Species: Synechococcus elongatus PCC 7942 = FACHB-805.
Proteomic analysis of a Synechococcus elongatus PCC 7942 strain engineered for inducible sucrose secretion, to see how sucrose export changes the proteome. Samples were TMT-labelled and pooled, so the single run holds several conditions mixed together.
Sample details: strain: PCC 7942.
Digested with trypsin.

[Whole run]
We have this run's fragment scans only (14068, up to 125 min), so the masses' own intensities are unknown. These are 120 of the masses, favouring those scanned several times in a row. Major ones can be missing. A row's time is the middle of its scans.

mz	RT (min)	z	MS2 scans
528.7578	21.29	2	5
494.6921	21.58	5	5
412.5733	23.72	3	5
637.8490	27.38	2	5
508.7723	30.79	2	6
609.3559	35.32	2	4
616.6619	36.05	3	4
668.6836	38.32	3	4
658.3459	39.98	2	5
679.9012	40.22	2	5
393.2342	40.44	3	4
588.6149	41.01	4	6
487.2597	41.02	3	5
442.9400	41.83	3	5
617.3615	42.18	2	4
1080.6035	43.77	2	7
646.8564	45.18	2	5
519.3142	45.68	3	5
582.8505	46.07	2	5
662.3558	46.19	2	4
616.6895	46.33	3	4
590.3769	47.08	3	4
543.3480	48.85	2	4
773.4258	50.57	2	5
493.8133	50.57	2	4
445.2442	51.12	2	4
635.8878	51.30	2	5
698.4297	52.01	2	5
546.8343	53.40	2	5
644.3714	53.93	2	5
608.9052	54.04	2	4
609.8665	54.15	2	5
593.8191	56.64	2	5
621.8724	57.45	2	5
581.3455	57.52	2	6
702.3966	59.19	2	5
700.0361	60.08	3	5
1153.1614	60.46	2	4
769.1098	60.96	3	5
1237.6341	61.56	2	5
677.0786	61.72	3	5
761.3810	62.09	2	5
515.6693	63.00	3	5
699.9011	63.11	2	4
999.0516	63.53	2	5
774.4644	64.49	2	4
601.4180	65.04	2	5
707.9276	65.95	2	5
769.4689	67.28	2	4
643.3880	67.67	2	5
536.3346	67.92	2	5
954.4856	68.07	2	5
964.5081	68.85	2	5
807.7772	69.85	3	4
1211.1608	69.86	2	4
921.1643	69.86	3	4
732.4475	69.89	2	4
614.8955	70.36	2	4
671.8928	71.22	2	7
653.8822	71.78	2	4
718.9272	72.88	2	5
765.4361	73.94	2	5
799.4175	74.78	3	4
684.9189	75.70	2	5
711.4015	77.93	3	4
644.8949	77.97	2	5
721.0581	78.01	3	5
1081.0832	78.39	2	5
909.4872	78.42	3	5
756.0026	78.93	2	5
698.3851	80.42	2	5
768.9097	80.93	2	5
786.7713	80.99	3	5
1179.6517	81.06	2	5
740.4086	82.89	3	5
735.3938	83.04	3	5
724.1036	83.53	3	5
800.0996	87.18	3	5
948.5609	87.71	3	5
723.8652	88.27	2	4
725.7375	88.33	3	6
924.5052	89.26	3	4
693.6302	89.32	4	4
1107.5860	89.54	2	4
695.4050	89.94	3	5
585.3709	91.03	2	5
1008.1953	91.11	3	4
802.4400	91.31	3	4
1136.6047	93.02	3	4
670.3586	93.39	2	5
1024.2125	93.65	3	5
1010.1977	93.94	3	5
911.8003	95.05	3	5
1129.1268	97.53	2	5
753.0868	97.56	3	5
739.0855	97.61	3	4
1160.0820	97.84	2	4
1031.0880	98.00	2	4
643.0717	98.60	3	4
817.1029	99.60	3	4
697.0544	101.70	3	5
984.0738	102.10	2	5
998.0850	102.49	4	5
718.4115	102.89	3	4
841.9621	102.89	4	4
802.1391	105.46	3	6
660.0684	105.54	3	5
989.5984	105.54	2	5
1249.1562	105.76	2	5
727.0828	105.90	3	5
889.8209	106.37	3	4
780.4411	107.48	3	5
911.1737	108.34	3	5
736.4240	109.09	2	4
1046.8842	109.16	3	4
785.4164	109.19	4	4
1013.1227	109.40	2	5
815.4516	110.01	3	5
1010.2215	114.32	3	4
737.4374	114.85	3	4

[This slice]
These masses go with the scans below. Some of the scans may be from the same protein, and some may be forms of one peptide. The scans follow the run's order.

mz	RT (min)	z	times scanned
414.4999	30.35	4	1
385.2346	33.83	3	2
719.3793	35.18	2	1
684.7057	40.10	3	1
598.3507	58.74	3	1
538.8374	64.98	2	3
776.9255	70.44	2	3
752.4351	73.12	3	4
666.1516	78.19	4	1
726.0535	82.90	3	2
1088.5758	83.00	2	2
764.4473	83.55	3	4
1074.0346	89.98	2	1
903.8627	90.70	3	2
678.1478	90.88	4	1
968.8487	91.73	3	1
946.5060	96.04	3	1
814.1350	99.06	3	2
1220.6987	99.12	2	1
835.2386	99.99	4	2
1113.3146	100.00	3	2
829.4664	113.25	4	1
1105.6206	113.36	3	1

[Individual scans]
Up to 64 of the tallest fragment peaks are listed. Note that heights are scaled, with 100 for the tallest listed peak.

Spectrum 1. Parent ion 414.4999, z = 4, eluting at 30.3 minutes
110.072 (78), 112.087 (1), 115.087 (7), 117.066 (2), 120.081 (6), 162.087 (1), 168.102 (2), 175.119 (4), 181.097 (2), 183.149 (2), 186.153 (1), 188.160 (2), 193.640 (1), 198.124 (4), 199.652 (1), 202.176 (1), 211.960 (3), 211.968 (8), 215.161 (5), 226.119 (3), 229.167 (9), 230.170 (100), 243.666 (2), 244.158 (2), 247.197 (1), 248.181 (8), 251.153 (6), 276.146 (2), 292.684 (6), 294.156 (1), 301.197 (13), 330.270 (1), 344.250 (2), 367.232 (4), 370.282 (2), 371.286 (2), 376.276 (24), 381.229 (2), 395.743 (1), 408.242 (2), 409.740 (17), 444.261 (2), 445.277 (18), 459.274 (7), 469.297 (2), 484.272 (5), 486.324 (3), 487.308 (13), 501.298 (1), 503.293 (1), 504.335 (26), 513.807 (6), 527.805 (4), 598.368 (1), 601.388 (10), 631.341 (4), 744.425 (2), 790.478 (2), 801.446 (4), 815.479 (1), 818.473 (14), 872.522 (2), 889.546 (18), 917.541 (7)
Best hit: [TMT6plex]-RDFLGVHPQK[TMT6plex], 99%
Peak labels:
  110.072 H immonium
  112.087 R-NH3 immonium
  120.081 F immonium
  193.640 b1++
  198.124 internal PQ-CO
  226.119 internal PQ
  230.170 tag ion
  244.158 y2-NH3++
  251.153 b2++
  292.684 y3-NH3++
  294.156 internal GVH
  301.197 y3++
  376.276 y1
  381.229 b4++
  409.740 b5++
  459.274 b6++
  484.272 b2-NH3
  486.324 y2-H2O
  487.308 y2-NH3
  501.298 b2
  504.335 y2
  527.805 b7++
  601.388 y3
  631.341 b3-NH3
  744.425 b4-NH3
  790.478 a5
  801.446 b5-NH3
  818.473 b5
  889.546 a6
  917.541 b6

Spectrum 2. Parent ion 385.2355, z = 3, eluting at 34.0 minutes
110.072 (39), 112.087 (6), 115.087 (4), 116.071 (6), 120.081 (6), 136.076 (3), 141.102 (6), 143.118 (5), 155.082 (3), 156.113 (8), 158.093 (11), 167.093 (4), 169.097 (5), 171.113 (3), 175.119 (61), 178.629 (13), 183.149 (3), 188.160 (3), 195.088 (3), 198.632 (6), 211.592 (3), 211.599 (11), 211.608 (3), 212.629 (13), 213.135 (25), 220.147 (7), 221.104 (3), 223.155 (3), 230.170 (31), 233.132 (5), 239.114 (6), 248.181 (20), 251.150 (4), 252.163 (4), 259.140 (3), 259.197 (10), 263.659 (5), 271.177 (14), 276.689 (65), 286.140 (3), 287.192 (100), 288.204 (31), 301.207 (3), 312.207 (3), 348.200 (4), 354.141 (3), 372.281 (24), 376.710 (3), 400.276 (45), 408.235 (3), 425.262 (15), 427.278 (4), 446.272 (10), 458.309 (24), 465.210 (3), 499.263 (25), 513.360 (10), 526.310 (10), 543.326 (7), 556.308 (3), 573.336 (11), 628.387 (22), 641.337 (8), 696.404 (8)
Best hit: [TMT6plex]-GLLDTHLR, 99%
Peak labels:
  110.072 H immonium
  112.087 R-NH3 immonium
  158.093 y1-NH3
  175.119 y1
  213.135 y3++
  221.104 internal TH-H2O
  223.155 internal HL-CO
  230.170 tag ion
  239.114 internal TH
  251.150 internal HL
  259.197 a1
  263.659 y4++
  271.177 y2-NH3
  287.192 b1
  288.204 y2
  354.141 internal DTH
  372.281 a2
  400.276 b2
  408.235 y3-NH3
  425.262 y3
  513.360 b3
  526.310 y4
  628.387 b4
  641.337 y5

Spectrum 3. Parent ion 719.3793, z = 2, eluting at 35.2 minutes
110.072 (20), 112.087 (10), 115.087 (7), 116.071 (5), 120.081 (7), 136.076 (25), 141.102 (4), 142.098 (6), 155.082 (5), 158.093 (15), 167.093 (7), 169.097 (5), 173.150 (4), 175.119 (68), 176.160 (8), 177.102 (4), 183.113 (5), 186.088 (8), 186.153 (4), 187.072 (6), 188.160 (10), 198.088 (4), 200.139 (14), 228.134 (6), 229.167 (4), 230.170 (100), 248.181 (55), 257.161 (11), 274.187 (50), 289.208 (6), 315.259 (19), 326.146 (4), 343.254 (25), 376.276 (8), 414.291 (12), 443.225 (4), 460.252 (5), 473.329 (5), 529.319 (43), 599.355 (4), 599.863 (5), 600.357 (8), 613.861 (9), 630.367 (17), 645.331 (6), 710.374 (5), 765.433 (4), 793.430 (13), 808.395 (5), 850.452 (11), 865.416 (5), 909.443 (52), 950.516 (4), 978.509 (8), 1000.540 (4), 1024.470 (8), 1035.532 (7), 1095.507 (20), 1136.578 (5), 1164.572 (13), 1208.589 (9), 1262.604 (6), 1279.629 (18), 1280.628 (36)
Best hit: [TMT6plex]-LADTYGQGEVR, 99%
Peak labels:
  112.087 R-NH3 immonium
  136.076 Y immonium
  158.093 y1-NH3
  175.119 y1
  186.088 internal GQ
  187.072 internal AD
  230.170 tag ion
  257.161 y2-NH3
  274.187 y2
  315.259 a1
  343.254 b1
  414.291 b2
  443.225 y4-NH3
  460.252 y4
  529.319 b3
  630.367 b4
  645.331 y6
  710.374 parent-H2O++
  765.433 a5
  793.430 b5
  808.395 y7
  850.452 b6
  909.443 y8
  950.516 a7
  978.509 b7
  1024.470 y9
  1035.532 b8
  1095.507 y10
  1136.578 a9
  1164.572 b9

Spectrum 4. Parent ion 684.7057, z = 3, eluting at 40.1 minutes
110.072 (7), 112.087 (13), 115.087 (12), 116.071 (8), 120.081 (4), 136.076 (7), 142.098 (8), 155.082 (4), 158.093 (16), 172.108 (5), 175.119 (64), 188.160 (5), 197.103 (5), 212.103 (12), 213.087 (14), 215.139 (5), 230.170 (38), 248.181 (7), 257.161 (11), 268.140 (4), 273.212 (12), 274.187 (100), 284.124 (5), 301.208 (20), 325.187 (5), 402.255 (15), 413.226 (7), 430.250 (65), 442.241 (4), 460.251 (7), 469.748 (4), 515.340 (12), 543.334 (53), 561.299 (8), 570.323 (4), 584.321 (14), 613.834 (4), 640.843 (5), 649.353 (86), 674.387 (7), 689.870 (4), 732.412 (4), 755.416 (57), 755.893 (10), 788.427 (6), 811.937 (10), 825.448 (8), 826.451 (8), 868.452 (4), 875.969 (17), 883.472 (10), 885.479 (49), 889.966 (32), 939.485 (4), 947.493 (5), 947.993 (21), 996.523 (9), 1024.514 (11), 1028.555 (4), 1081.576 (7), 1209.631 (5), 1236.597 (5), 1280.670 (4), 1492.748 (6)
Best hit: [TMT6plex]-AELPDAGAGRPNLTGEVR, 99%
Peak labels:
  112.087 R-NH3 immonium
  158.093 y1-NH3
  175.119 y1
  212.103 internal PN
  213.087 internal PD
  215.139 internal LT
  230.170 tag ion
  257.161 y2-NH3
  273.212 a1
  274.187 y2
  284.124 internal PDA
  301.208 b1
  325.187 internal PNL
  402.255 a2
  430.250 b2
  442.241 y4-H2O
  460.251 y4
  515.340 a3
  543.334 b3
  561.299 y5
  584.321 b10++
  613.834 y12++
  640.843 y13-NH3++
  649.353 y13++
  674.387 y6
  689.870 b12++
  755.416 b5
  788.427 y7
  811.937 y16++
  825.448 b15++
  826.451 b6
  868.452 y8-NH3
  883.472 b7
  885.479 y8
  889.966 b16++
  1081.576 y10-NH3
  1209.631 y12-NH3
  1280.670 y13-NH3
  1492.748 y15-NH3

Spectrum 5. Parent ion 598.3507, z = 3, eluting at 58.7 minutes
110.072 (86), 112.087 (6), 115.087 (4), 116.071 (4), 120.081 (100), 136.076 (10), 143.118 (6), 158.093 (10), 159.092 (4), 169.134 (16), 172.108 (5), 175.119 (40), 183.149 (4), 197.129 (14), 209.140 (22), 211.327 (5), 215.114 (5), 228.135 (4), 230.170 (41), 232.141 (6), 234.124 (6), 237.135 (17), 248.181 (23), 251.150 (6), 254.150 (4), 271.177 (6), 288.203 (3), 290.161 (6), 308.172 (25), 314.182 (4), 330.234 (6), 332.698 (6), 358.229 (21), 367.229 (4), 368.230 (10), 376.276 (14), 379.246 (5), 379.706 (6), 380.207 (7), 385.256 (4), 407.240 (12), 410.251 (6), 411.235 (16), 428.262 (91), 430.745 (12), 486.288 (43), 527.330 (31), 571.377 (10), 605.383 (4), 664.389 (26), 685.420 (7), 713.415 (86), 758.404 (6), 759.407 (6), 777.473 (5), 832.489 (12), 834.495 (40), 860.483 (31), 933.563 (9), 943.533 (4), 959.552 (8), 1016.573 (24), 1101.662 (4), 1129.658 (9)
Best hit: [TMT6plex]-QAGLNFVGLHVPVGR, 99%
Peak labels:
  110.072 H immonium
  112.087 R-NH3 immonium
  120.081 F immonium
  158.093 y1-NH3
  169.134 internal VP-CO
  175.119 y1
  197.129 internal VP
  209.140 internal HV-CO
  215.114 y2-NH3
  228.135 internal LN
  230.170 tag ion
  232.141 y2
  237.135 internal HV
  251.150 internal LH
  254.150 internal PVG
  308.172 internal GLH
  314.182 y3-NH3
  330.234 a1
  332.698 y6++
  358.229 b1
  407.240 internal VGLH
  410.251 y4-H2O
  411.235 y4-NH3
  428.262 y4
  486.288 b3
  527.330 y5
  664.389 y6
  685.420 a5
  713.415 b5
  777.473 y7
  832.489 a6
  834.495 y8
  860.483 b6
  933.563 y9
  959.552 b7
  1016.573 b8
  1101.662 a9
  1129.658 b9

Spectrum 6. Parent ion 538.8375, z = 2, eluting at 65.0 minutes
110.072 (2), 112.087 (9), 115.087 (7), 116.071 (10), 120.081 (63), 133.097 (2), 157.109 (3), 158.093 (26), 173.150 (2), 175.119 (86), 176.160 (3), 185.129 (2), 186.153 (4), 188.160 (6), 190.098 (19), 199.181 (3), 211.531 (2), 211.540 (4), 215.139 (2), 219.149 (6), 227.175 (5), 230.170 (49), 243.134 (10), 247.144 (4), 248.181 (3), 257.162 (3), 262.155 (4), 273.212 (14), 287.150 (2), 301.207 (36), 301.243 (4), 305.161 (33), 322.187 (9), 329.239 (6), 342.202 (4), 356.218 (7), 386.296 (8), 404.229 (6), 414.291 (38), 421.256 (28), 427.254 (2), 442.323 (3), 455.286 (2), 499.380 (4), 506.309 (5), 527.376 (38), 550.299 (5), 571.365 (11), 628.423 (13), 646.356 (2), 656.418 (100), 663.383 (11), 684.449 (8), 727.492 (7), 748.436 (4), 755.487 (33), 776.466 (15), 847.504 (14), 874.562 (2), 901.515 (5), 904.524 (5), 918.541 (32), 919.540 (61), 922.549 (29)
Best hit: [TMT6plex]-AILEVFR, 98%
Peak labels:
  112.087 R-NH3 immonium
  120.081 F immonium
  157.109 y1-H2O
  158.093 y1-NH3
  175.119 y1
  199.181 internal IL-CO
  215.139 internal LE-CO
  219.149 internal VF-CO
  227.175 internal IL
  230.170 tag ion
  243.134 internal LE
  247.144 internal VF
  273.212 a1
  301.207 b1
  305.161 y2-NH3
  322.187 y2
  342.202 internal LEV
  356.218 internal ILE
  386.296 a2
  404.229 y3-NH3
  414.291 b2
  421.256 y3
  455.286 internal ILEV
  499.380 a3
  527.376 b3
  550.299 y4
  628.423 a4
  646.356 y5-NH3
  656.418 b4
  663.383 y5
  727.492 a5
  755.487 b5
  776.466 y6
Probably mixed in: [TMT6plex]-VIELAFR, 2+, precursor 538.84. Ions: b2 442.323, y4 506.309, b3 571.365, b4 684.449, y6 748.436

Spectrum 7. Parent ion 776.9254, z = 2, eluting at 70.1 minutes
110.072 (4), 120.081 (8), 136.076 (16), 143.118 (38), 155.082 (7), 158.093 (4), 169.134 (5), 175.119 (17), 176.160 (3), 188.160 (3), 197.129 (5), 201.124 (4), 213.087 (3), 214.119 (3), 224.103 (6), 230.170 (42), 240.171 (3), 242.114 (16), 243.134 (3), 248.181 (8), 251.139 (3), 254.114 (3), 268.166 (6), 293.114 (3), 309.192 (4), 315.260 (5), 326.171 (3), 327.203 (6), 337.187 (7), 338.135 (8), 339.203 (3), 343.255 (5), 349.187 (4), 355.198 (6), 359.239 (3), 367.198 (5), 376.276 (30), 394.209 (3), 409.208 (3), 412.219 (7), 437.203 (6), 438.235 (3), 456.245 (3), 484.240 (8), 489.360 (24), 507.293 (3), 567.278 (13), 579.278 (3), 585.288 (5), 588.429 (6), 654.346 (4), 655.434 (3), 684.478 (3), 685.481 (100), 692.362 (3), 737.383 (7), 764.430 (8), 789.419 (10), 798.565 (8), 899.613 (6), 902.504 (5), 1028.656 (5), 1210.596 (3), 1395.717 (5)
Best hit: [TMT6plex]-LTTEDLYELAR, 90%
Peak labels:
  136.076 Y immonium
  158.093 y1-NH3
  175.119 y1
  230.170 tag ion
  315.260 a1
  343.255 b1
  359.239 y3
  764.430 y6
  789.419 b5
  902.504 b6
  1210.596 y10

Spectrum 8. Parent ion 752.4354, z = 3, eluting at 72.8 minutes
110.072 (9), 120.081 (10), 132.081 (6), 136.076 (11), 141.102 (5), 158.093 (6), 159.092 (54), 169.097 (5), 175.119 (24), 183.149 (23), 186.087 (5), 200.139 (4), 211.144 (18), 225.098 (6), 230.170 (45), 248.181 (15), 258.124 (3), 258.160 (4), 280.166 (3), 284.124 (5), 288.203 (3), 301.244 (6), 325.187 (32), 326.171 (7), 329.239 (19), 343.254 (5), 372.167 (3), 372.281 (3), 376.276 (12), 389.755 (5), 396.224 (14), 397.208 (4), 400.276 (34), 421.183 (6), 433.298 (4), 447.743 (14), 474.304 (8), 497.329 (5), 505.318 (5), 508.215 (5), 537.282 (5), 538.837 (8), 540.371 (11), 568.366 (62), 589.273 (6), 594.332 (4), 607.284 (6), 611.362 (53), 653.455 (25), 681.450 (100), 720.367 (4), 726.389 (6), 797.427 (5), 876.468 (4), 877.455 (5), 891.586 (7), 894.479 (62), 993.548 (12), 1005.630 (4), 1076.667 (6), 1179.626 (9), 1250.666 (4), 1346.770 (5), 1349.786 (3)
Best hit: [TMT6plex]-VAPAIPLNAWVPADHSVIR, 99%
Peak labels:
  110.072 H immonium
  141.102 internal AP-CO
  158.093 y1-NH3
  159.092 W immonium
  169.097 internal AP
  175.119 y1
  183.149 internal IP-CO
  186.087 internal NA
  211.144 internal IP
  225.098 internal HS
  230.170 tag ion
  258.124 internal AW
  284.124 internal PAD
  288.203 y2
  301.244 a1
  325.187 internal PLN
  329.239 b1
  372.167 internal NAW
  372.281 a2
  396.224 internal PLNA
  400.276 b2
  421.183 internal PADH
  447.743 y8++
  474.304 y4
  497.329 b3
  508.215 internal PADHS
  540.371 a4
  568.366 b4
  594.332 y5-NH3
  607.284 internal PADHSV
  611.362 y5
  653.455 a5
  681.450 b5
  726.389 y6
  797.427 y7
  876.468 y8-H2O
  877.455 y8-NH3
  891.586 b7
  894.479 y8
  993.548 y9
  1005.630 b8
  1076.667 b9
  1179.626 y10
  1250.666 y11

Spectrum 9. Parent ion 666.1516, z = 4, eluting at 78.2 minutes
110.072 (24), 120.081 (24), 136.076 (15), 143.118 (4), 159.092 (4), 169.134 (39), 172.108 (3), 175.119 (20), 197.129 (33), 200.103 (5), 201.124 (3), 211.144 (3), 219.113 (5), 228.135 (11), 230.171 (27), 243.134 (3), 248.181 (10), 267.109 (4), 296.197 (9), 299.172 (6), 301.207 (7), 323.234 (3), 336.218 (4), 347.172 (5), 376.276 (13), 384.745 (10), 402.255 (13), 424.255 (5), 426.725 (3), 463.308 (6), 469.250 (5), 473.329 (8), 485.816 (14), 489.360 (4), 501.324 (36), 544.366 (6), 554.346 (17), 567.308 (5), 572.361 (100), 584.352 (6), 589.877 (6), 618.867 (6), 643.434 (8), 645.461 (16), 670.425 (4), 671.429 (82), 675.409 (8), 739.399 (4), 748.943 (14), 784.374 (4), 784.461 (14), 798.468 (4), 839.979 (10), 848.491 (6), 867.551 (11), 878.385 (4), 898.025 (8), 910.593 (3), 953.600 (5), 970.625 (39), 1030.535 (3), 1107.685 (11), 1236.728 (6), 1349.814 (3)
Best hit: [TMT6plex]-ATVAVPVVQAFLEHPIDK[TMT6plex]IR, 99%
Peak labels:
  110.072 H immonium
  120.081 F immonium
  169.134 internal VP-CO
  172.108 internal QA-CO
  175.119 y1
  197.129 internal VP
  200.103 internal QA
  201.124 internal TV
  211.144 internal PI
  219.113 internal AF
  228.135 internal VQ
  230.171 tag ion
  243.134 internal LE
  267.109 internal EH
  296.197 internal VPV
  299.172 internal VQA
  301.207 b1
  323.234 y3++
  347.172 internal QAF
  402.255 b2
  424.255 internal PVVQ
  473.329 a3
  485.816 y6++
  501.324 b3
  544.366 a4
  554.346 y7++
  572.361 b4
  618.867 y8++
  643.434 a5
  645.461 y3
  671.429 b5
  675.409 y9++
  748.943 y10++
  784.461 y11++
  839.979 y12-NH3++
  848.491 y12++
  867.551 b7
  898.025 y13++
  953.600 y6-NH3
  970.625 y6
  1107.685 y7
  1236.728 y8
  1349.814 y9

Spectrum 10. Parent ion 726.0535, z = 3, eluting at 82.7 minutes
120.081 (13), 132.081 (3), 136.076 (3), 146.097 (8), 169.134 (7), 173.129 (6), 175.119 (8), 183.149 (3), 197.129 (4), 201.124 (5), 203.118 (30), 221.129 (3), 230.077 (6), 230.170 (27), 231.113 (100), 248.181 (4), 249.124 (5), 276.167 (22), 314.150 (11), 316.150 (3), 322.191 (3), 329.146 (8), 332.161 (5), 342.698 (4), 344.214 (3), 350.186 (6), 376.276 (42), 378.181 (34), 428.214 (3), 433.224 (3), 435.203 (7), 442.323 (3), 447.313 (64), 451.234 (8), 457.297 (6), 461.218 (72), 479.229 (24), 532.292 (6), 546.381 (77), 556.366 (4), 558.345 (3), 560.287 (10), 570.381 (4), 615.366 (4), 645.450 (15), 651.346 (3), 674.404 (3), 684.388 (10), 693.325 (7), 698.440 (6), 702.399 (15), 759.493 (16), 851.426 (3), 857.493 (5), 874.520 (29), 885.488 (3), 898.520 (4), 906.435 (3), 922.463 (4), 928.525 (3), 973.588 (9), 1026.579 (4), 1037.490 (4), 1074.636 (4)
Best hit: [TMT6plex]-NITGSPVAGLDAAELFDTR, 90%
Peak labels:
  120.081 F immonium
  175.119 y1
  230.170 tag ion
  276.167 y2
  344.214 b1
  457.297 b2
  558.345 b3
  615.366 b4
  651.346 y5
  674.404 a5
  684.388 b5-H2O
  702.399 b5
  851.426 y7
  898.520 b7
  922.463 y8
  1026.579 b9
  1037.490 y9

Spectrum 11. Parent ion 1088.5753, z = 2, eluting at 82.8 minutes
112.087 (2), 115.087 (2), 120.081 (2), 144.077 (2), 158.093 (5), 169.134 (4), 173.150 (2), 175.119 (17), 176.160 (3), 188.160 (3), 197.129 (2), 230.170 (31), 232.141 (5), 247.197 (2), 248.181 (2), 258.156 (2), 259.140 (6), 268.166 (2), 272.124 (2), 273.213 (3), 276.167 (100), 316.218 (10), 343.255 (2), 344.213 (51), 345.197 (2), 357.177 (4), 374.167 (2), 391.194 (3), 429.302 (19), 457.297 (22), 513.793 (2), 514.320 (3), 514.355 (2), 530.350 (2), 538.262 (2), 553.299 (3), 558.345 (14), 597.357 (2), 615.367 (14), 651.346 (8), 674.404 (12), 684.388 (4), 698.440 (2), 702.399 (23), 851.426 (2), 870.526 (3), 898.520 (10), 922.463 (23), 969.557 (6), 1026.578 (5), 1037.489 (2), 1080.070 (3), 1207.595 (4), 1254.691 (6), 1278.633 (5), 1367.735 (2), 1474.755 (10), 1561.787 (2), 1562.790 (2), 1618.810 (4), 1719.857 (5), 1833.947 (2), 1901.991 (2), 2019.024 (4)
The same neutral mass as scan 10, at another charge and at about the same time. Shared peaks include that scan's b7, b9, y1, y2, y5, y7, y8 and y9.
Best hit: [TMT6plex]-NITGSPVAGLDAAELFDTR, 99%
Peak labels:
  112.087 R-NH3 immonium
  120.081 F immonium
  158.093 y1-NH3
  169.134 internal PV-CO
  175.119 y1
  197.129 internal PV
  230.170 tag ion
  258.156 y2-H2O
  259.140 y2-NH3
  268.166 internal PVA
  272.124 internal AAE
  276.167 y2
  316.218 a1
  344.213 b1
  357.177 internal AGLD
  374.167 y3-NH3
  391.194 y3
  429.302 a2
  457.297 b2
  530.350 a3
  538.262 y4
  553.299 internal PVAGLD
  558.345 b3
  597.357 b4-H2O
  615.367 b4
  651.346 y5
  674.404 a5
  684.388 b5-H2O
  702.399 b5
  851.426 y7
  870.526 a7
  898.520 b7
  922.463 y8
  969.557 b8
  1026.578 b9
  1037.489 y9
  1080.070 parent-NH3++
  1207.595 y11
  1254.691 b11
  1278.633 y12
  1474.755 y14
  1561.787 y15
  1562.790 y15 isotope
  1618.810 y16
  1719.857 y17

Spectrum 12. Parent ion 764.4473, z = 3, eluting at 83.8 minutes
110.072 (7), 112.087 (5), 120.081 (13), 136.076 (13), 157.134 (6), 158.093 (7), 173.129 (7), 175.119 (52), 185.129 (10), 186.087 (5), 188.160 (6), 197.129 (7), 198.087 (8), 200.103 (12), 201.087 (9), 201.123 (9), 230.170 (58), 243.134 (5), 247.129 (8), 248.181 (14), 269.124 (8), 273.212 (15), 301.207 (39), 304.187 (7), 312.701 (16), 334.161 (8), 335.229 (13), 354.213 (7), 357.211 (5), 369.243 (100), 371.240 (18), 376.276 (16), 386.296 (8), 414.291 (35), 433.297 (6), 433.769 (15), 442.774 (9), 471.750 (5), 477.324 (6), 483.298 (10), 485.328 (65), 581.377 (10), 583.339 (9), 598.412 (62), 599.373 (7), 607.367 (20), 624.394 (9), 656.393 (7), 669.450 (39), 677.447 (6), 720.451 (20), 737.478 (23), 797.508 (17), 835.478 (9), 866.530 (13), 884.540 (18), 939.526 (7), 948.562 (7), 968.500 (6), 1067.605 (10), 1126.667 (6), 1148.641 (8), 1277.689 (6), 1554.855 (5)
Best hit: [TMT6plex]-AIAIAQSLEAELDLPRPVR, 99%
Peak labels:
  112.087 R-NH3 immonium
  157.134 internal IA-CO
  158.093 y1-NH3
  173.129 internal SL-CO
  175.119 y1
  185.129 internal IA
  197.129 internal PV
  200.103 internal AQ
  201.087 internal EA
  201.123 internal SL
  230.170 tag ion
  243.134 internal LE
  273.212 a1
  301.207 b1
  304.187 y5-NH3++
  312.701 y5++
  354.213 y3-NH3
  369.243 y6++
  371.240 y3
  386.296 a2
  414.291 b2
  483.298 y8++
  485.328 b3
  583.339 y10++
  598.412 b4
  607.367 y5-NH3
  624.394 y5
  669.450 b5
  720.451 y6-NH3
  737.478 y6
  797.508 b6
  835.478 y7-NH3
  866.530 b7-H2O
  884.540 b7
  939.526 y17++
  948.562 y8-NH3
  1126.667 b9
  1148.641 y10-NH3
  1277.689 y11-NH3
  1554.855 b13

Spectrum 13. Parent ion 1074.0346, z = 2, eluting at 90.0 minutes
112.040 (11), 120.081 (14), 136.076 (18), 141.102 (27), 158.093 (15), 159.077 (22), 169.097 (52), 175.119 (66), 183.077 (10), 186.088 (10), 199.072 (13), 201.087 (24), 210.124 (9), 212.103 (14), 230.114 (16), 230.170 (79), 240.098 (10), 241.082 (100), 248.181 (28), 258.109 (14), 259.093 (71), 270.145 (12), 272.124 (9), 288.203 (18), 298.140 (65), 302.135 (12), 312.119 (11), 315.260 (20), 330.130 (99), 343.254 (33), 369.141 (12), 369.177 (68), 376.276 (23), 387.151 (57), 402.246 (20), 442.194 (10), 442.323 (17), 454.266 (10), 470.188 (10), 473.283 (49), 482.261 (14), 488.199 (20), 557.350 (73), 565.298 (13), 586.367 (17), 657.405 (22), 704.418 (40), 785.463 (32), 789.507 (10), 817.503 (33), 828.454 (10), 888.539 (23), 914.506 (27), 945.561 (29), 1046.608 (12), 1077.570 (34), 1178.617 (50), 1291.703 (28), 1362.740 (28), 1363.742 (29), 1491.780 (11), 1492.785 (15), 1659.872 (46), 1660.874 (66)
Best hit: [Acetyl]-SEAGTPAEALTYEQAIANLR, 99%
Peak labels:
  136.076 Y immonium
  141.102 internal PA-CO
  158.093 y1-NH3
  159.077 internal GT
  169.097 internal PA
  175.119 y1
  183.077 internal EA-H2O
  186.088 internal AN
  201.087 internal EA
  212.103 internal AGT-H2O
  230.114 internal AGT
  240.098 internal EQ-H2O
  241.082 b2-H2O
  258.109 internal EQ
  259.093 b2
  270.145 internal TPA
  272.124 internal AEA
  288.203 y2
  298.140 internal PAE
  302.135 a3
  312.119 b3-H2O
  330.130 b3
  369.141 b4-H2O
  369.177 internal PAEA
  387.151 b4
  402.246 y3
  470.188 b5-H2O
  473.283 y4
  482.261 internal PAEAL
  488.199 b5
  586.367 y5
  657.405 y6
  785.463 y7
  914.506 y8
  1077.570 y9
  1178.617 y10
  1291.703 y11
  1362.740 y12
  1363.742 y12 isotope
  1491.780 y13
  1492.785 y13 isotope
  1659.872 y15
  1660.874 y15 isotope

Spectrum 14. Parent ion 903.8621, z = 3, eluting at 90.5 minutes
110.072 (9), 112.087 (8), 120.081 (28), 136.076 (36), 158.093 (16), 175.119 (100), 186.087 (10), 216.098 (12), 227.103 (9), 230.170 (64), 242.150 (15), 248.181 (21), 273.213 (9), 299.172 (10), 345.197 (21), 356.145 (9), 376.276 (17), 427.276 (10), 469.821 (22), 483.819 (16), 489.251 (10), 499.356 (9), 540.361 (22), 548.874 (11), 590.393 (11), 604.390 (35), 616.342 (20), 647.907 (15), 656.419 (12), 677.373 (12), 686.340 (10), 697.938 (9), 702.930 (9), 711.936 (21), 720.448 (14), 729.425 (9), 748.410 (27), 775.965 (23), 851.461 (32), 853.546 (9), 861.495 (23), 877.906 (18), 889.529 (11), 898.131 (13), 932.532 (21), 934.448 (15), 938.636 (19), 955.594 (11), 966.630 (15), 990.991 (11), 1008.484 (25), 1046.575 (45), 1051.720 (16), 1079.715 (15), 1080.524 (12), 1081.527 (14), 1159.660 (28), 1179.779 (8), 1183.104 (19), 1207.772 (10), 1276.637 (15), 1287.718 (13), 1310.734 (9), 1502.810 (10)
Best hit: [TMT6plex]-LRIPSGILQSQQLNALANFLQR, 99%
Peak labels:
  112.087 R-NH3 immonium
  120.081 F immonium
  158.093 y1-NH3
  175.119 y1
  186.087 internal NA
  216.098 internal QS
  230.170 tag ion
  242.150 internal LQ
  299.172 internal LNA
  427.276 b6++
  483.819 b7++
  499.356 b2
  540.361 b8++
  604.390 b9++
  647.907 b10++
  677.373 y5
  702.930 b11-H2O++
  711.936 b11++
  748.410 y6
  775.965 b12++
  853.546 b6
  861.495 y7
  889.529 b14++
  932.532 y8
  938.636 a7
  966.630 b7
  1046.575 y9
  1051.720 a8
  1079.715 b8
  1159.660 y10
  1179.779 a9
  1207.772 b9
  1287.718 y11
  1502.810 y13

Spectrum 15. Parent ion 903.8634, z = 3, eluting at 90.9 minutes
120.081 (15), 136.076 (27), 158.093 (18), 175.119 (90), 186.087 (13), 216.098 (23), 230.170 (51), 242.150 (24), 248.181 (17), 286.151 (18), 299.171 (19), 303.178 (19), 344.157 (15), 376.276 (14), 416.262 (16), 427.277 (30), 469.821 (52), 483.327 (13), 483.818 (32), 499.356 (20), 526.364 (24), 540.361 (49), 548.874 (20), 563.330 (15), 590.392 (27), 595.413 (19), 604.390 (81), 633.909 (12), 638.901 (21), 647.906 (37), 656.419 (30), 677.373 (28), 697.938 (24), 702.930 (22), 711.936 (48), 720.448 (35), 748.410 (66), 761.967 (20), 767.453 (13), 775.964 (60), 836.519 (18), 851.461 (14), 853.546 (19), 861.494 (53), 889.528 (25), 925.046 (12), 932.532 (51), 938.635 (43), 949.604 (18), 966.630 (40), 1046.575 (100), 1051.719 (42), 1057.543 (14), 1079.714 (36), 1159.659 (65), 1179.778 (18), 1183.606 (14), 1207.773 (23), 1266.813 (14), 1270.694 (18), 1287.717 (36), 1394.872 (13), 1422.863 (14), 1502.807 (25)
The same precursor as scan 14 and at about the same time. Recurring here: that scan's y5, y6, y7, y8, y9, y10, y11 and y13.
Best hit: [TMT6plex]-LRIPSGILQSQQLNALANFLQR, 99%
Peak labels:
  120.081 F immonium
  158.093 y1-NH3
  175.119 y1
  186.087 internal NA
  216.098 internal QS
  230.170 tag ion
  242.150 internal LQ
  286.151 y2-NH3
  299.171 internal LNA
  303.178 y2
  344.157 internal QSQ
  416.262 y3
  427.277 b6++
  483.818 b7++
  499.356 b2
  540.361 b8++
  563.330 y4
  595.413 b3-NH3
  604.390 b9++
  638.901 b10-H2O++
  647.906 b10++
  677.373 y5
  702.930 b11-H2O++
  711.936 b11++
  748.410 y6
  767.453 b12-NH3++
  775.964 b12++
  836.519 b6-NH3
  853.546 b6
  861.494 y7
  889.528 b14++
  925.046 b15++
  932.532 y8
  938.635 a7
  949.604 b7-NH3
  966.630 b7
  1046.575 y9
  1051.719 a8
  1079.714 b8
  1159.659 y10
  1179.778 a9
  1207.773 b9
  1270.694 y11-NH3
  1287.717 y11
  1394.872 a11
  1422.863 b11
  1502.807 y13

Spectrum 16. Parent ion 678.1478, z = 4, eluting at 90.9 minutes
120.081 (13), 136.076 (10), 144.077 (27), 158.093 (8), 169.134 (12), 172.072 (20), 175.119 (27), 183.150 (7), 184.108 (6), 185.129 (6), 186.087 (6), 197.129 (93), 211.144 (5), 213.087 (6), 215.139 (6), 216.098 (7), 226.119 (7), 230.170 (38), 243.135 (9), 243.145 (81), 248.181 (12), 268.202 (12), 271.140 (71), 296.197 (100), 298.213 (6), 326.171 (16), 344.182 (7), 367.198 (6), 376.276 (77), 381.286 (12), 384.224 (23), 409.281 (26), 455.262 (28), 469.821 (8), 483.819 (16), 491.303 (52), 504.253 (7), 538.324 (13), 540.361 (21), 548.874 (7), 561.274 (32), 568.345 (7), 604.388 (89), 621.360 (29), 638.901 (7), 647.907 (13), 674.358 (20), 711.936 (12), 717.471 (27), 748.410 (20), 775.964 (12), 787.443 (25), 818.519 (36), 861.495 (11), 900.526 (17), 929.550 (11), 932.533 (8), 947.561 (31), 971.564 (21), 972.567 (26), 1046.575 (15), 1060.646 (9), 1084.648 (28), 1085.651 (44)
Same neutral mass as scan 14, at another charge and at about the same time. Shared peaks include scan 14's b10++, b11++, b12++, y1, y6, y7, y8 and y9.
Best hit: [TMT6plex]-LRIPSGILQSQQLNALANFLQR, 99%
Peak labels:
  120.081 F immonium
  158.093 y1-NH3
  175.119 y1
  230.170 tag ion
  298.213 b3-NH3++
  483.819 b7++
  540.361 b8++
  604.388 b9++
  638.901 b10-H2O++
  647.907 b10++
  711.936 b11++
  748.410 y6
  775.964 b12++
  861.495 y7
  932.533 y8
  1046.575 y9

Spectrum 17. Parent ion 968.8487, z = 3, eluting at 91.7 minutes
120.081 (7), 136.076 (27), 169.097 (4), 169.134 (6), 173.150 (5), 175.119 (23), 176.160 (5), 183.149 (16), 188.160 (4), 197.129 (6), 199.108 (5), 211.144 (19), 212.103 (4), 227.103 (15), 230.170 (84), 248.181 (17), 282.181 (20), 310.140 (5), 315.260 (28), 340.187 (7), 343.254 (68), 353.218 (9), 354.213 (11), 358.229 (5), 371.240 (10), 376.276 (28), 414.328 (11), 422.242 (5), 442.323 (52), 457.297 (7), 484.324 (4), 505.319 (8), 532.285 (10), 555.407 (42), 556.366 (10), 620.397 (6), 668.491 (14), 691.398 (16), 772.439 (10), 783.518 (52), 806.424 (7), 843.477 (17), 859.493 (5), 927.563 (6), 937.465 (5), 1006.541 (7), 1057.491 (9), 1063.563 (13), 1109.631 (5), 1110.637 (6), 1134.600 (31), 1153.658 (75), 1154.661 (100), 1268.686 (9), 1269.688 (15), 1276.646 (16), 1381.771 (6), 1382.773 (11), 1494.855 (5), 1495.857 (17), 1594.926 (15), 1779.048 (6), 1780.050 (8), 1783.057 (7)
Best hit: [TMT6plex]-QVVSEAYGAPLAAAAPELMDWEK[TMT6plex], 99%
Peak labels:
  136.076 Y immonium
  230.170 tag ion
  358.229 b1
  376.276 y1
  457.297 b2
  505.319 y2
  556.366 b3
  691.398 y3
  772.439 b5
  806.424 y4
  843.477 b6
  937.465 y5
  1006.541 b7
  1063.563 b8
  1134.600 b9
  1276.646 y8
Probably mixed in: [TMT6plex]-LVLIDPETLQTLPVR, 2+, precursor 968.59. Ions: y1 175.119, y3 371.240, b2 442.323, y4 484.324, b3 555.407, b4 668.491, b5 783.518, y8 927.563, y10 1153.658, y11 1268.686, y12 1381.771, y13 1494.855

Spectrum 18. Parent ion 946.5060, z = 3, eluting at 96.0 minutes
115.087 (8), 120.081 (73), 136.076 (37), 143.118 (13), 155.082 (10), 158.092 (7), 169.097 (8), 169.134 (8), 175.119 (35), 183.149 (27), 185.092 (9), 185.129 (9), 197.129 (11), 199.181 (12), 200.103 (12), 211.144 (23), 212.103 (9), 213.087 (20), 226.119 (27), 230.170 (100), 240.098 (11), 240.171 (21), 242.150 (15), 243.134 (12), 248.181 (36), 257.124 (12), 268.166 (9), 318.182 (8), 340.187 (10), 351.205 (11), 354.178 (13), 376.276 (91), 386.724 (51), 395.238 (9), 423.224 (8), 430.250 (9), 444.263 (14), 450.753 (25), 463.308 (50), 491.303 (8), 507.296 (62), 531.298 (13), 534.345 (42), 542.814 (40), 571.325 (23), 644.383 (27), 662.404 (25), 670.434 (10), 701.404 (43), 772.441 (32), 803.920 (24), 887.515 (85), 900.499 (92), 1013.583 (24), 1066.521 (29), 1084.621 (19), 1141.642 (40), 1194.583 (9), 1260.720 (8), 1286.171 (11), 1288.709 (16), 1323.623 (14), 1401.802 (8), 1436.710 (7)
Best hit: no confident match

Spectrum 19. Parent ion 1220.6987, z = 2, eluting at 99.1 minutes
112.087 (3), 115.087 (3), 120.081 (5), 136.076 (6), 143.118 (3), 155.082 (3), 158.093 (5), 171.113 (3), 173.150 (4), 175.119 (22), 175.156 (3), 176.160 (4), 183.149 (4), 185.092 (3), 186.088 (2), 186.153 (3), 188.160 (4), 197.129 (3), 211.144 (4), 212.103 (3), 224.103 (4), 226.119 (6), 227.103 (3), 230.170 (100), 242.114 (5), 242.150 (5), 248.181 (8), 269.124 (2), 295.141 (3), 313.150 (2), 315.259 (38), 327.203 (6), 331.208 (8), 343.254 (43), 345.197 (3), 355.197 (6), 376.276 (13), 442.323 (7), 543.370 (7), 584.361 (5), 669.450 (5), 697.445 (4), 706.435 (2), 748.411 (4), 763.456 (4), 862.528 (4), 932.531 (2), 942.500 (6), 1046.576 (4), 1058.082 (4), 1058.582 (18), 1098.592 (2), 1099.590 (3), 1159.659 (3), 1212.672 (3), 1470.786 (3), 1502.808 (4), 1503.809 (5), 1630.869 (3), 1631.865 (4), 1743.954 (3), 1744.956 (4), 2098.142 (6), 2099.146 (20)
Against scan 16, this peptide measures about 269.18 Da lighter. Recurring here: scan 16's y1, y6, y8 and y9.
Best hit: [TMT6plex]-IPSGILQSQQLNALANFLQR, 99%
Peak labels:
  112.087 R-NH3 immonium
  120.081 F immonium
  158.093 y1-NH3
  175.119 y1
  224.103 internal PSG-H2O
  230.170 tag ion
  242.114 internal PSG
  315.259 a1
  343.254 b1
  355.197 internal PSGI
  584.361 b4
  669.450 a5
  697.445 b5
  748.411 y6
  932.531 y8
  1046.576 y9
  1159.659 y10
  1502.808 y13
  1503.809 y13 isotope
  1630.869 y14
  1631.865 y14 isotope
  1743.954 y15
  1744.956 y15 isotope
  2098.142 y19

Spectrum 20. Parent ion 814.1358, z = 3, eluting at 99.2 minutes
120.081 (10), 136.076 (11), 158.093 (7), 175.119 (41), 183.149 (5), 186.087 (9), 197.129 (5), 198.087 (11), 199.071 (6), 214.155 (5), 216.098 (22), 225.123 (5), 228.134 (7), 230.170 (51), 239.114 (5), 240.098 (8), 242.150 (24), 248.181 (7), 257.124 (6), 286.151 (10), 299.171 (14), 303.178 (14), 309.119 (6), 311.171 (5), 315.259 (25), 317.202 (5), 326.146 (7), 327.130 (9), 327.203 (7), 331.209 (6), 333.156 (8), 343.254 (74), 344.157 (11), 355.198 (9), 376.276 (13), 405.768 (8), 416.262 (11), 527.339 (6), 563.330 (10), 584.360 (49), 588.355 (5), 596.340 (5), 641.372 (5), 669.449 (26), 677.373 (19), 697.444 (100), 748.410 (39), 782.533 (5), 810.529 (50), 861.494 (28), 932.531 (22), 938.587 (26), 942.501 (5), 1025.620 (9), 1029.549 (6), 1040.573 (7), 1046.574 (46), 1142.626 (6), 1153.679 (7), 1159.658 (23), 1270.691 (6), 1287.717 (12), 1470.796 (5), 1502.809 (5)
Same neutral mass as scan 19, in a different charge state and at about the same time. Recurring here: scan 19's b4, b5, y1, y6, y8, y9, y10 and y13.
Best hit: [TMT6plex]-IPSGILQSQQLNALANFLQR, 99%
Peak labels:
  120.081 F immonium
  158.093 y1-NH3
  175.119 y1
  186.087 internal NA
  198.087 internal QS-H2O
  214.155 internal LQ-CO
  216.098 internal QS
  228.134 internal LN
  230.170 tag ion
  242.150 internal LQ
  257.124 internal QQ
  286.151 y2-NH3
  299.171 internal LNA
  303.178 y2
  315.259 a1
  326.146 internal QSQ-H2O
  333.156 internal ANF
  343.254 b1
  344.157 internal QSQ
  355.198 internal PSGI
  416.262 y3
  527.339 b3
  563.330 y4
  584.360 b4
  596.340 internal PSGILQ
  669.449 a5
  677.373 y5
  697.444 b5
  748.410 y6
  782.533 a6
  810.529 b6
  861.494 y7
  932.531 y8
  938.587 b7
  1025.620 b8
  1029.549 y9-NH3
  1040.573 y19-H2O++
  1046.574 y9
  1142.626 y10-NH3
  1153.679 b9
  1159.658 y10
  1270.691 y11-NH3
  1287.717 y11
  1502.809 y13

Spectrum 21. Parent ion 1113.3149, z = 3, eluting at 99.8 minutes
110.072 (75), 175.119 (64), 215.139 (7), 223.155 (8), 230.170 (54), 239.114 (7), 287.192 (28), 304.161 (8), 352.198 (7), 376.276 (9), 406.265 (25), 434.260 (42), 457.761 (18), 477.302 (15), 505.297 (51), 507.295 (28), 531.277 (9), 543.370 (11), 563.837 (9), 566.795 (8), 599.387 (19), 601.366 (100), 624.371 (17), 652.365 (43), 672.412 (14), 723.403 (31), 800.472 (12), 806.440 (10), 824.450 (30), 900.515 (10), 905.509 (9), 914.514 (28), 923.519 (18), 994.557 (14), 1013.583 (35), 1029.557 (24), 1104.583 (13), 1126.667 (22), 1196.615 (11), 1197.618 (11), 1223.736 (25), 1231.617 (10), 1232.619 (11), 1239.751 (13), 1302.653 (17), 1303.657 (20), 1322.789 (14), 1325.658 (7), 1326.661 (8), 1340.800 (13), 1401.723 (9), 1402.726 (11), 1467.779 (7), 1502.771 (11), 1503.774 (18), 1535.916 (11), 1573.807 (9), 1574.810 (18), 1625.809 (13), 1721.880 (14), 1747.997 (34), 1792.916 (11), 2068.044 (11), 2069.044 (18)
Best hit: [TMT6plex]-LTVEQNVILTHIPDAQLPTLLAEPLLTR, 95% or [TMT6plex]-LTVEQNVILTHIPDAQLTPLLAEPLLTR, 5%
Two adjacent residues could be the other way round.
Peak labels under the best match:
  110.072 H immonium
  175.119 y1
  230.170 tag ion
  352.198 internal LTH
  543.370 b3
  599.387 y5
  672.412 b4
  800.472 b5
  914.514 b6
  1013.583 b7
  1126.667 b8
  1223.736 y11
  1239.751 b9
  1322.789 b10-H2O
  1340.800 b10
  1535.916 y14
  1747.997 y16
Probably mixed in: [TMT6plex]-GFAFATVASDELADALIER, 2+, precursor 1113.09. Ions: y2 304.161, b2 434.260, b3 505.297, y5 601.366, b4 652.365, b5 723.403, b6 824.450, y8 900.515, b7 923.519, b8 994.557, y9 1029.557, b10 1196.615, y11 1231.617, y12 1302.653, b11 1325.658, y13 1401.723, y14 1502.771, y15 1573.807

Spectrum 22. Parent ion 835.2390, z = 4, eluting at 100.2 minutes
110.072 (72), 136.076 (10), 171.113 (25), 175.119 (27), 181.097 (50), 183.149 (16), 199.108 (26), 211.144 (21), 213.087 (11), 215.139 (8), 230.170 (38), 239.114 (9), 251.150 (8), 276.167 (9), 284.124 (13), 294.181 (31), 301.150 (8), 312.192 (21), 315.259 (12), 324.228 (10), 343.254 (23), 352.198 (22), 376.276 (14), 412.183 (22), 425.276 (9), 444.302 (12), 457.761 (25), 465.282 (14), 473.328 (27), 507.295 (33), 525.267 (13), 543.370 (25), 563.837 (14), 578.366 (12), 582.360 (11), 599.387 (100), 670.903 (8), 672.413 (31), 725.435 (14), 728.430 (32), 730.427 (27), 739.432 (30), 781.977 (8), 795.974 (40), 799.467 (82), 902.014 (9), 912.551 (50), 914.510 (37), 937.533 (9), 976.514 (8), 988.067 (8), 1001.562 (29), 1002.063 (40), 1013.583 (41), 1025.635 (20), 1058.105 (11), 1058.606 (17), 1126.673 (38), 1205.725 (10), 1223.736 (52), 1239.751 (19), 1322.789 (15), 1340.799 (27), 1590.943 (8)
The same neutral mass as scan 21, at another charge and at about the same time. Recurring here: that scan's b6, b7, b8, b9, b10, y1, y5 and y11.
Best hit: [TMT6plex]-LTVEQNVILTHIPDAQLPTLLAEPLLTR, 99%
Peak labels:
  110.072 H immonium
  171.113 internal PT-CO
  175.119 y1
  181.097 internal PT-H2O
  183.149 internal IP-CO
  199.108 internal PT
  211.144 internal IP
  213.087 internal PD
  215.139 internal LT
  230.170 tag ion
  239.114 internal TH
  251.150 internal HI
  276.167 y2
  284.124 internal PDA
  294.181 internal LPT-H2O
  312.192 internal LPT
  315.259 a1
  324.228 internal PLL
  343.254 b1
  352.198 internal LTH
  412.183 internal PDAQ
  425.276 internal LPTL
  444.302 b2
  465.282 internal ILTH
  525.267 internal PDAQL
  543.370 b3
  582.360 y5-NH3
  599.387 y5
  672.413 b4
  728.430 y6
  730.427 b11-H2O++
  739.432 b11++
  795.974 b12++
  799.467 y7
  902.014 b14++
  912.551 y8
  914.510 b6
  937.533 b15++
  1001.562 b16++
  1002.063 b16++ isotope
  1013.583 b7
  1025.635 y9
  1058.105 b17++
  1058.606 b17++ isotope
  1126.673 b8
  1205.725 y11-H2O
  1223.736 y11
  1239.751 b9
  1322.789 b10-H2O
  1340.799 b10
  1590.943 b12

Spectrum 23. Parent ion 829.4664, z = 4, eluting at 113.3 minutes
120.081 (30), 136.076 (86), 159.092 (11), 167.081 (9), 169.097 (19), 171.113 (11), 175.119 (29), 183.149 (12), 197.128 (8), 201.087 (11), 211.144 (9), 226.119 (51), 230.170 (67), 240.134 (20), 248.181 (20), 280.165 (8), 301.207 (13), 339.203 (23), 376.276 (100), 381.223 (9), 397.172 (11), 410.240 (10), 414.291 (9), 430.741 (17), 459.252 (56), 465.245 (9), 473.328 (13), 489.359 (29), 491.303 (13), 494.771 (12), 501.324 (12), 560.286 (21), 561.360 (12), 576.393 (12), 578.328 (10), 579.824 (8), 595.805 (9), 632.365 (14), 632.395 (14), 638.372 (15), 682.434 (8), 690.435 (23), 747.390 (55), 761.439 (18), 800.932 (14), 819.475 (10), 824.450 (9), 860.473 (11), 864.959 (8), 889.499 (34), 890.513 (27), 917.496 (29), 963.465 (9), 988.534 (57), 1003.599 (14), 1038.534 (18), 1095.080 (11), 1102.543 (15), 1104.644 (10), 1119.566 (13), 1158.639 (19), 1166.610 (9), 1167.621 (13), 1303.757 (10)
Best hit: [TMT6plex]-SALMDLGAIGYLPAAPQIAQTLAENSLK[TMT6plex], 99%
Peak labels:
  136.076 Y immonium
  169.097 internal PA
  171.113 internal LG
  183.149 internal LP-CO
  201.087 internal AE
  211.144 internal LP
  226.119 internal PQ
  230.170 tag ion
  240.134 internal PAA
  339.203 internal PQI
  376.276 y1
  410.240 y5++
  465.245 internal PAAPQ
  473.328 a3
  489.359 y2
  501.324 b3
  576.393 y3
  578.328 internal PAAPQI
  632.365 b4
  690.435 y4
  747.390 b5
  819.475 y5
  860.473 b6
  889.499 a7
  890.513 y6
  917.496 b7
  988.534 b8
  1003.599 y7
  1104.644 y8
  1158.639 b10

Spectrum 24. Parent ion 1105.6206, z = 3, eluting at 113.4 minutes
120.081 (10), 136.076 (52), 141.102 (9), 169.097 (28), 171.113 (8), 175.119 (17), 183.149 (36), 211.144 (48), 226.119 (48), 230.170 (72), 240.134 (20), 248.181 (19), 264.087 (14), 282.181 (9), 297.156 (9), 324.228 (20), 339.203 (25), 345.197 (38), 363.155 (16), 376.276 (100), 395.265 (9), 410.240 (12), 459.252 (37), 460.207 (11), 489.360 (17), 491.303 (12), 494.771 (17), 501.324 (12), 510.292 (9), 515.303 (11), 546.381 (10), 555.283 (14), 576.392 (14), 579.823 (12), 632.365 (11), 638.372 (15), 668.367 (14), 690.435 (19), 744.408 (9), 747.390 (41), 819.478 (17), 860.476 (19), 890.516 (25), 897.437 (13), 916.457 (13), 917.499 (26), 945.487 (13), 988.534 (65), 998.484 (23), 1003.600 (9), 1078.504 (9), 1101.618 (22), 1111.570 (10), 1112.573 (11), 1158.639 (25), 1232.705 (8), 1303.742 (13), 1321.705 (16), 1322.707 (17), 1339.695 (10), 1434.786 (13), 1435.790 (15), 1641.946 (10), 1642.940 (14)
The same neutral mass as scan 23, at another charge and at about the same time. Shared peaks include scan 23's y1, y2, y3, y4, y5, y5++, y6 and y7.
Best hit: [TMT6plex]-SALMDLGAIGYLPAAPQIAQTLAENSLK[TMT6plex], 99%
Peak labels:
  136.076 Y immonium
  141.102 internal PA-CO
  169.097 internal PA
  171.113 internal LG
  183.149 internal LP-CO
  211.144 internal LP
  226.119 internal PQ
  230.170 tag ion
  240.134 internal PAA
  282.181 internal LPA
  297.156 internal APQ
  339.203 internal PQI
  376.276 y1
  410.240 y5++
  489.360 y2
  501.324 b3
  576.392 y3
  632.365 b4
  690.435 y4
  747.390 b5
  819.478 y5
  860.476 b6
  890.516 y6
  917.499 b7
  988.534 b8
  1003.600 y7
  1101.618 b9
  1158.639 b10
  1232.705 y9
  1303.742 y10
  1321.705 b11
  1322.707 b11 isotope
  1434.786 b12
  1435.790 b12 isotope
  1641.946 y13
  1642.940 y13 isotope

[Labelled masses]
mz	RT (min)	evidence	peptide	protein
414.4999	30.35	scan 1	[TMT6plex]-RDFLGVHPQK[TMT6plex]	nirA
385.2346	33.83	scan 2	[TMT6plex]-GLLDTHLR	cpcE
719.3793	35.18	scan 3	[TMT6plex]-LADTYGQGEVR	nirA
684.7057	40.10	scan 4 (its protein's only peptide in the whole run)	[TMT6plex]-AELPDAGAGRPNLTGEVR	DUF2231 domain-containing protein (Q31RT7) (rests on one peptide)
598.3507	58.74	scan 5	[TMT6plex]-QAGLNFVGLHVPVGR	nirA
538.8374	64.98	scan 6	[TMT6plex]-AILEVFR	nirA
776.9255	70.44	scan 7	[TMT6plex]-LTTEDLYELAR	nirA
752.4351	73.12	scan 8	[TMT6plex]-VAPAIPLNAWVPADHSVIR	nirA
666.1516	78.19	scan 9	[TMT6plex]-ATVAVPVVQAFLEHPIDK[TMT6plex]IR	cpcE
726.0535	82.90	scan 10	[TMT6plex]-NITGSPVAGLDAAELFDTR	nirA
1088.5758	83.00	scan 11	[TMT6plex]-NITGSPVAGLDAAELFDTR	nirA
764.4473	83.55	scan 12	[TMT6plex]-AIAIAQSLEAELDLPRPVR	nirA
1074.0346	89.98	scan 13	[Acetyl]-SEAGTPAEALTYEQAIANLR	cpcE
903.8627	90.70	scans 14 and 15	[TMT6plex]-LRIPSGILQSQQLNALANFLQR	nirA
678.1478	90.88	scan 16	[TMT6plex]-LRIPSGILQSQQLNALANFLQR	nirA
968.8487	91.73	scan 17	[TMT6plex]-QVVSEAYGAPLAAAAPELMDWEK[TMT6plex]	nirA
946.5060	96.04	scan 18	not assigned	-
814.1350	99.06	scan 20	[TMT6plex]-IPSGILQSQQLNALANFLQR	nirA
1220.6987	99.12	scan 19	[TMT6plex]-IPSGILQSQQLNALANFLQR	nirA
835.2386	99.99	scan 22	[TMT6plex]-LTVEQNVILTHIPDAQLPTLLAEPLLTR	nirA
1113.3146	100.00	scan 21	[TMT6plex]-LTVEQNVILTHIPDAQLPTLLAEPLLTR	nirA
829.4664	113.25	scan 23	[TMT6plex]-SALMDLGAIGYLPAAPQIAQTLAENSLK[TMT6plex]	cpcE
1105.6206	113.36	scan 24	[TMT6plex]-SALMDLGAIGYLPAAPQIAQTLAENSLK[TMT6plex]	cpcE

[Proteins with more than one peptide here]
- Scans 1, 3, 5, 6, 7, 8, 10, 11, 12, 14, 15, 16, 17, 19, 20, 21 and 22: 12 peptides of Ferredoxin--nitrite reductase (nirA, P39661). These scans cover residues 69-90, 139-157, 229-247, 251-257, 284-381 and 413-431 of its 512 residues.
- Scans 2, 9, 13, 23 and 24: 4 peptides of Phycocyanobilin lyase subunit alpha (cpcE, Q44115). These scans cover residues 2-21, 155-174, 208-235 and 241-248 of its 273 residues.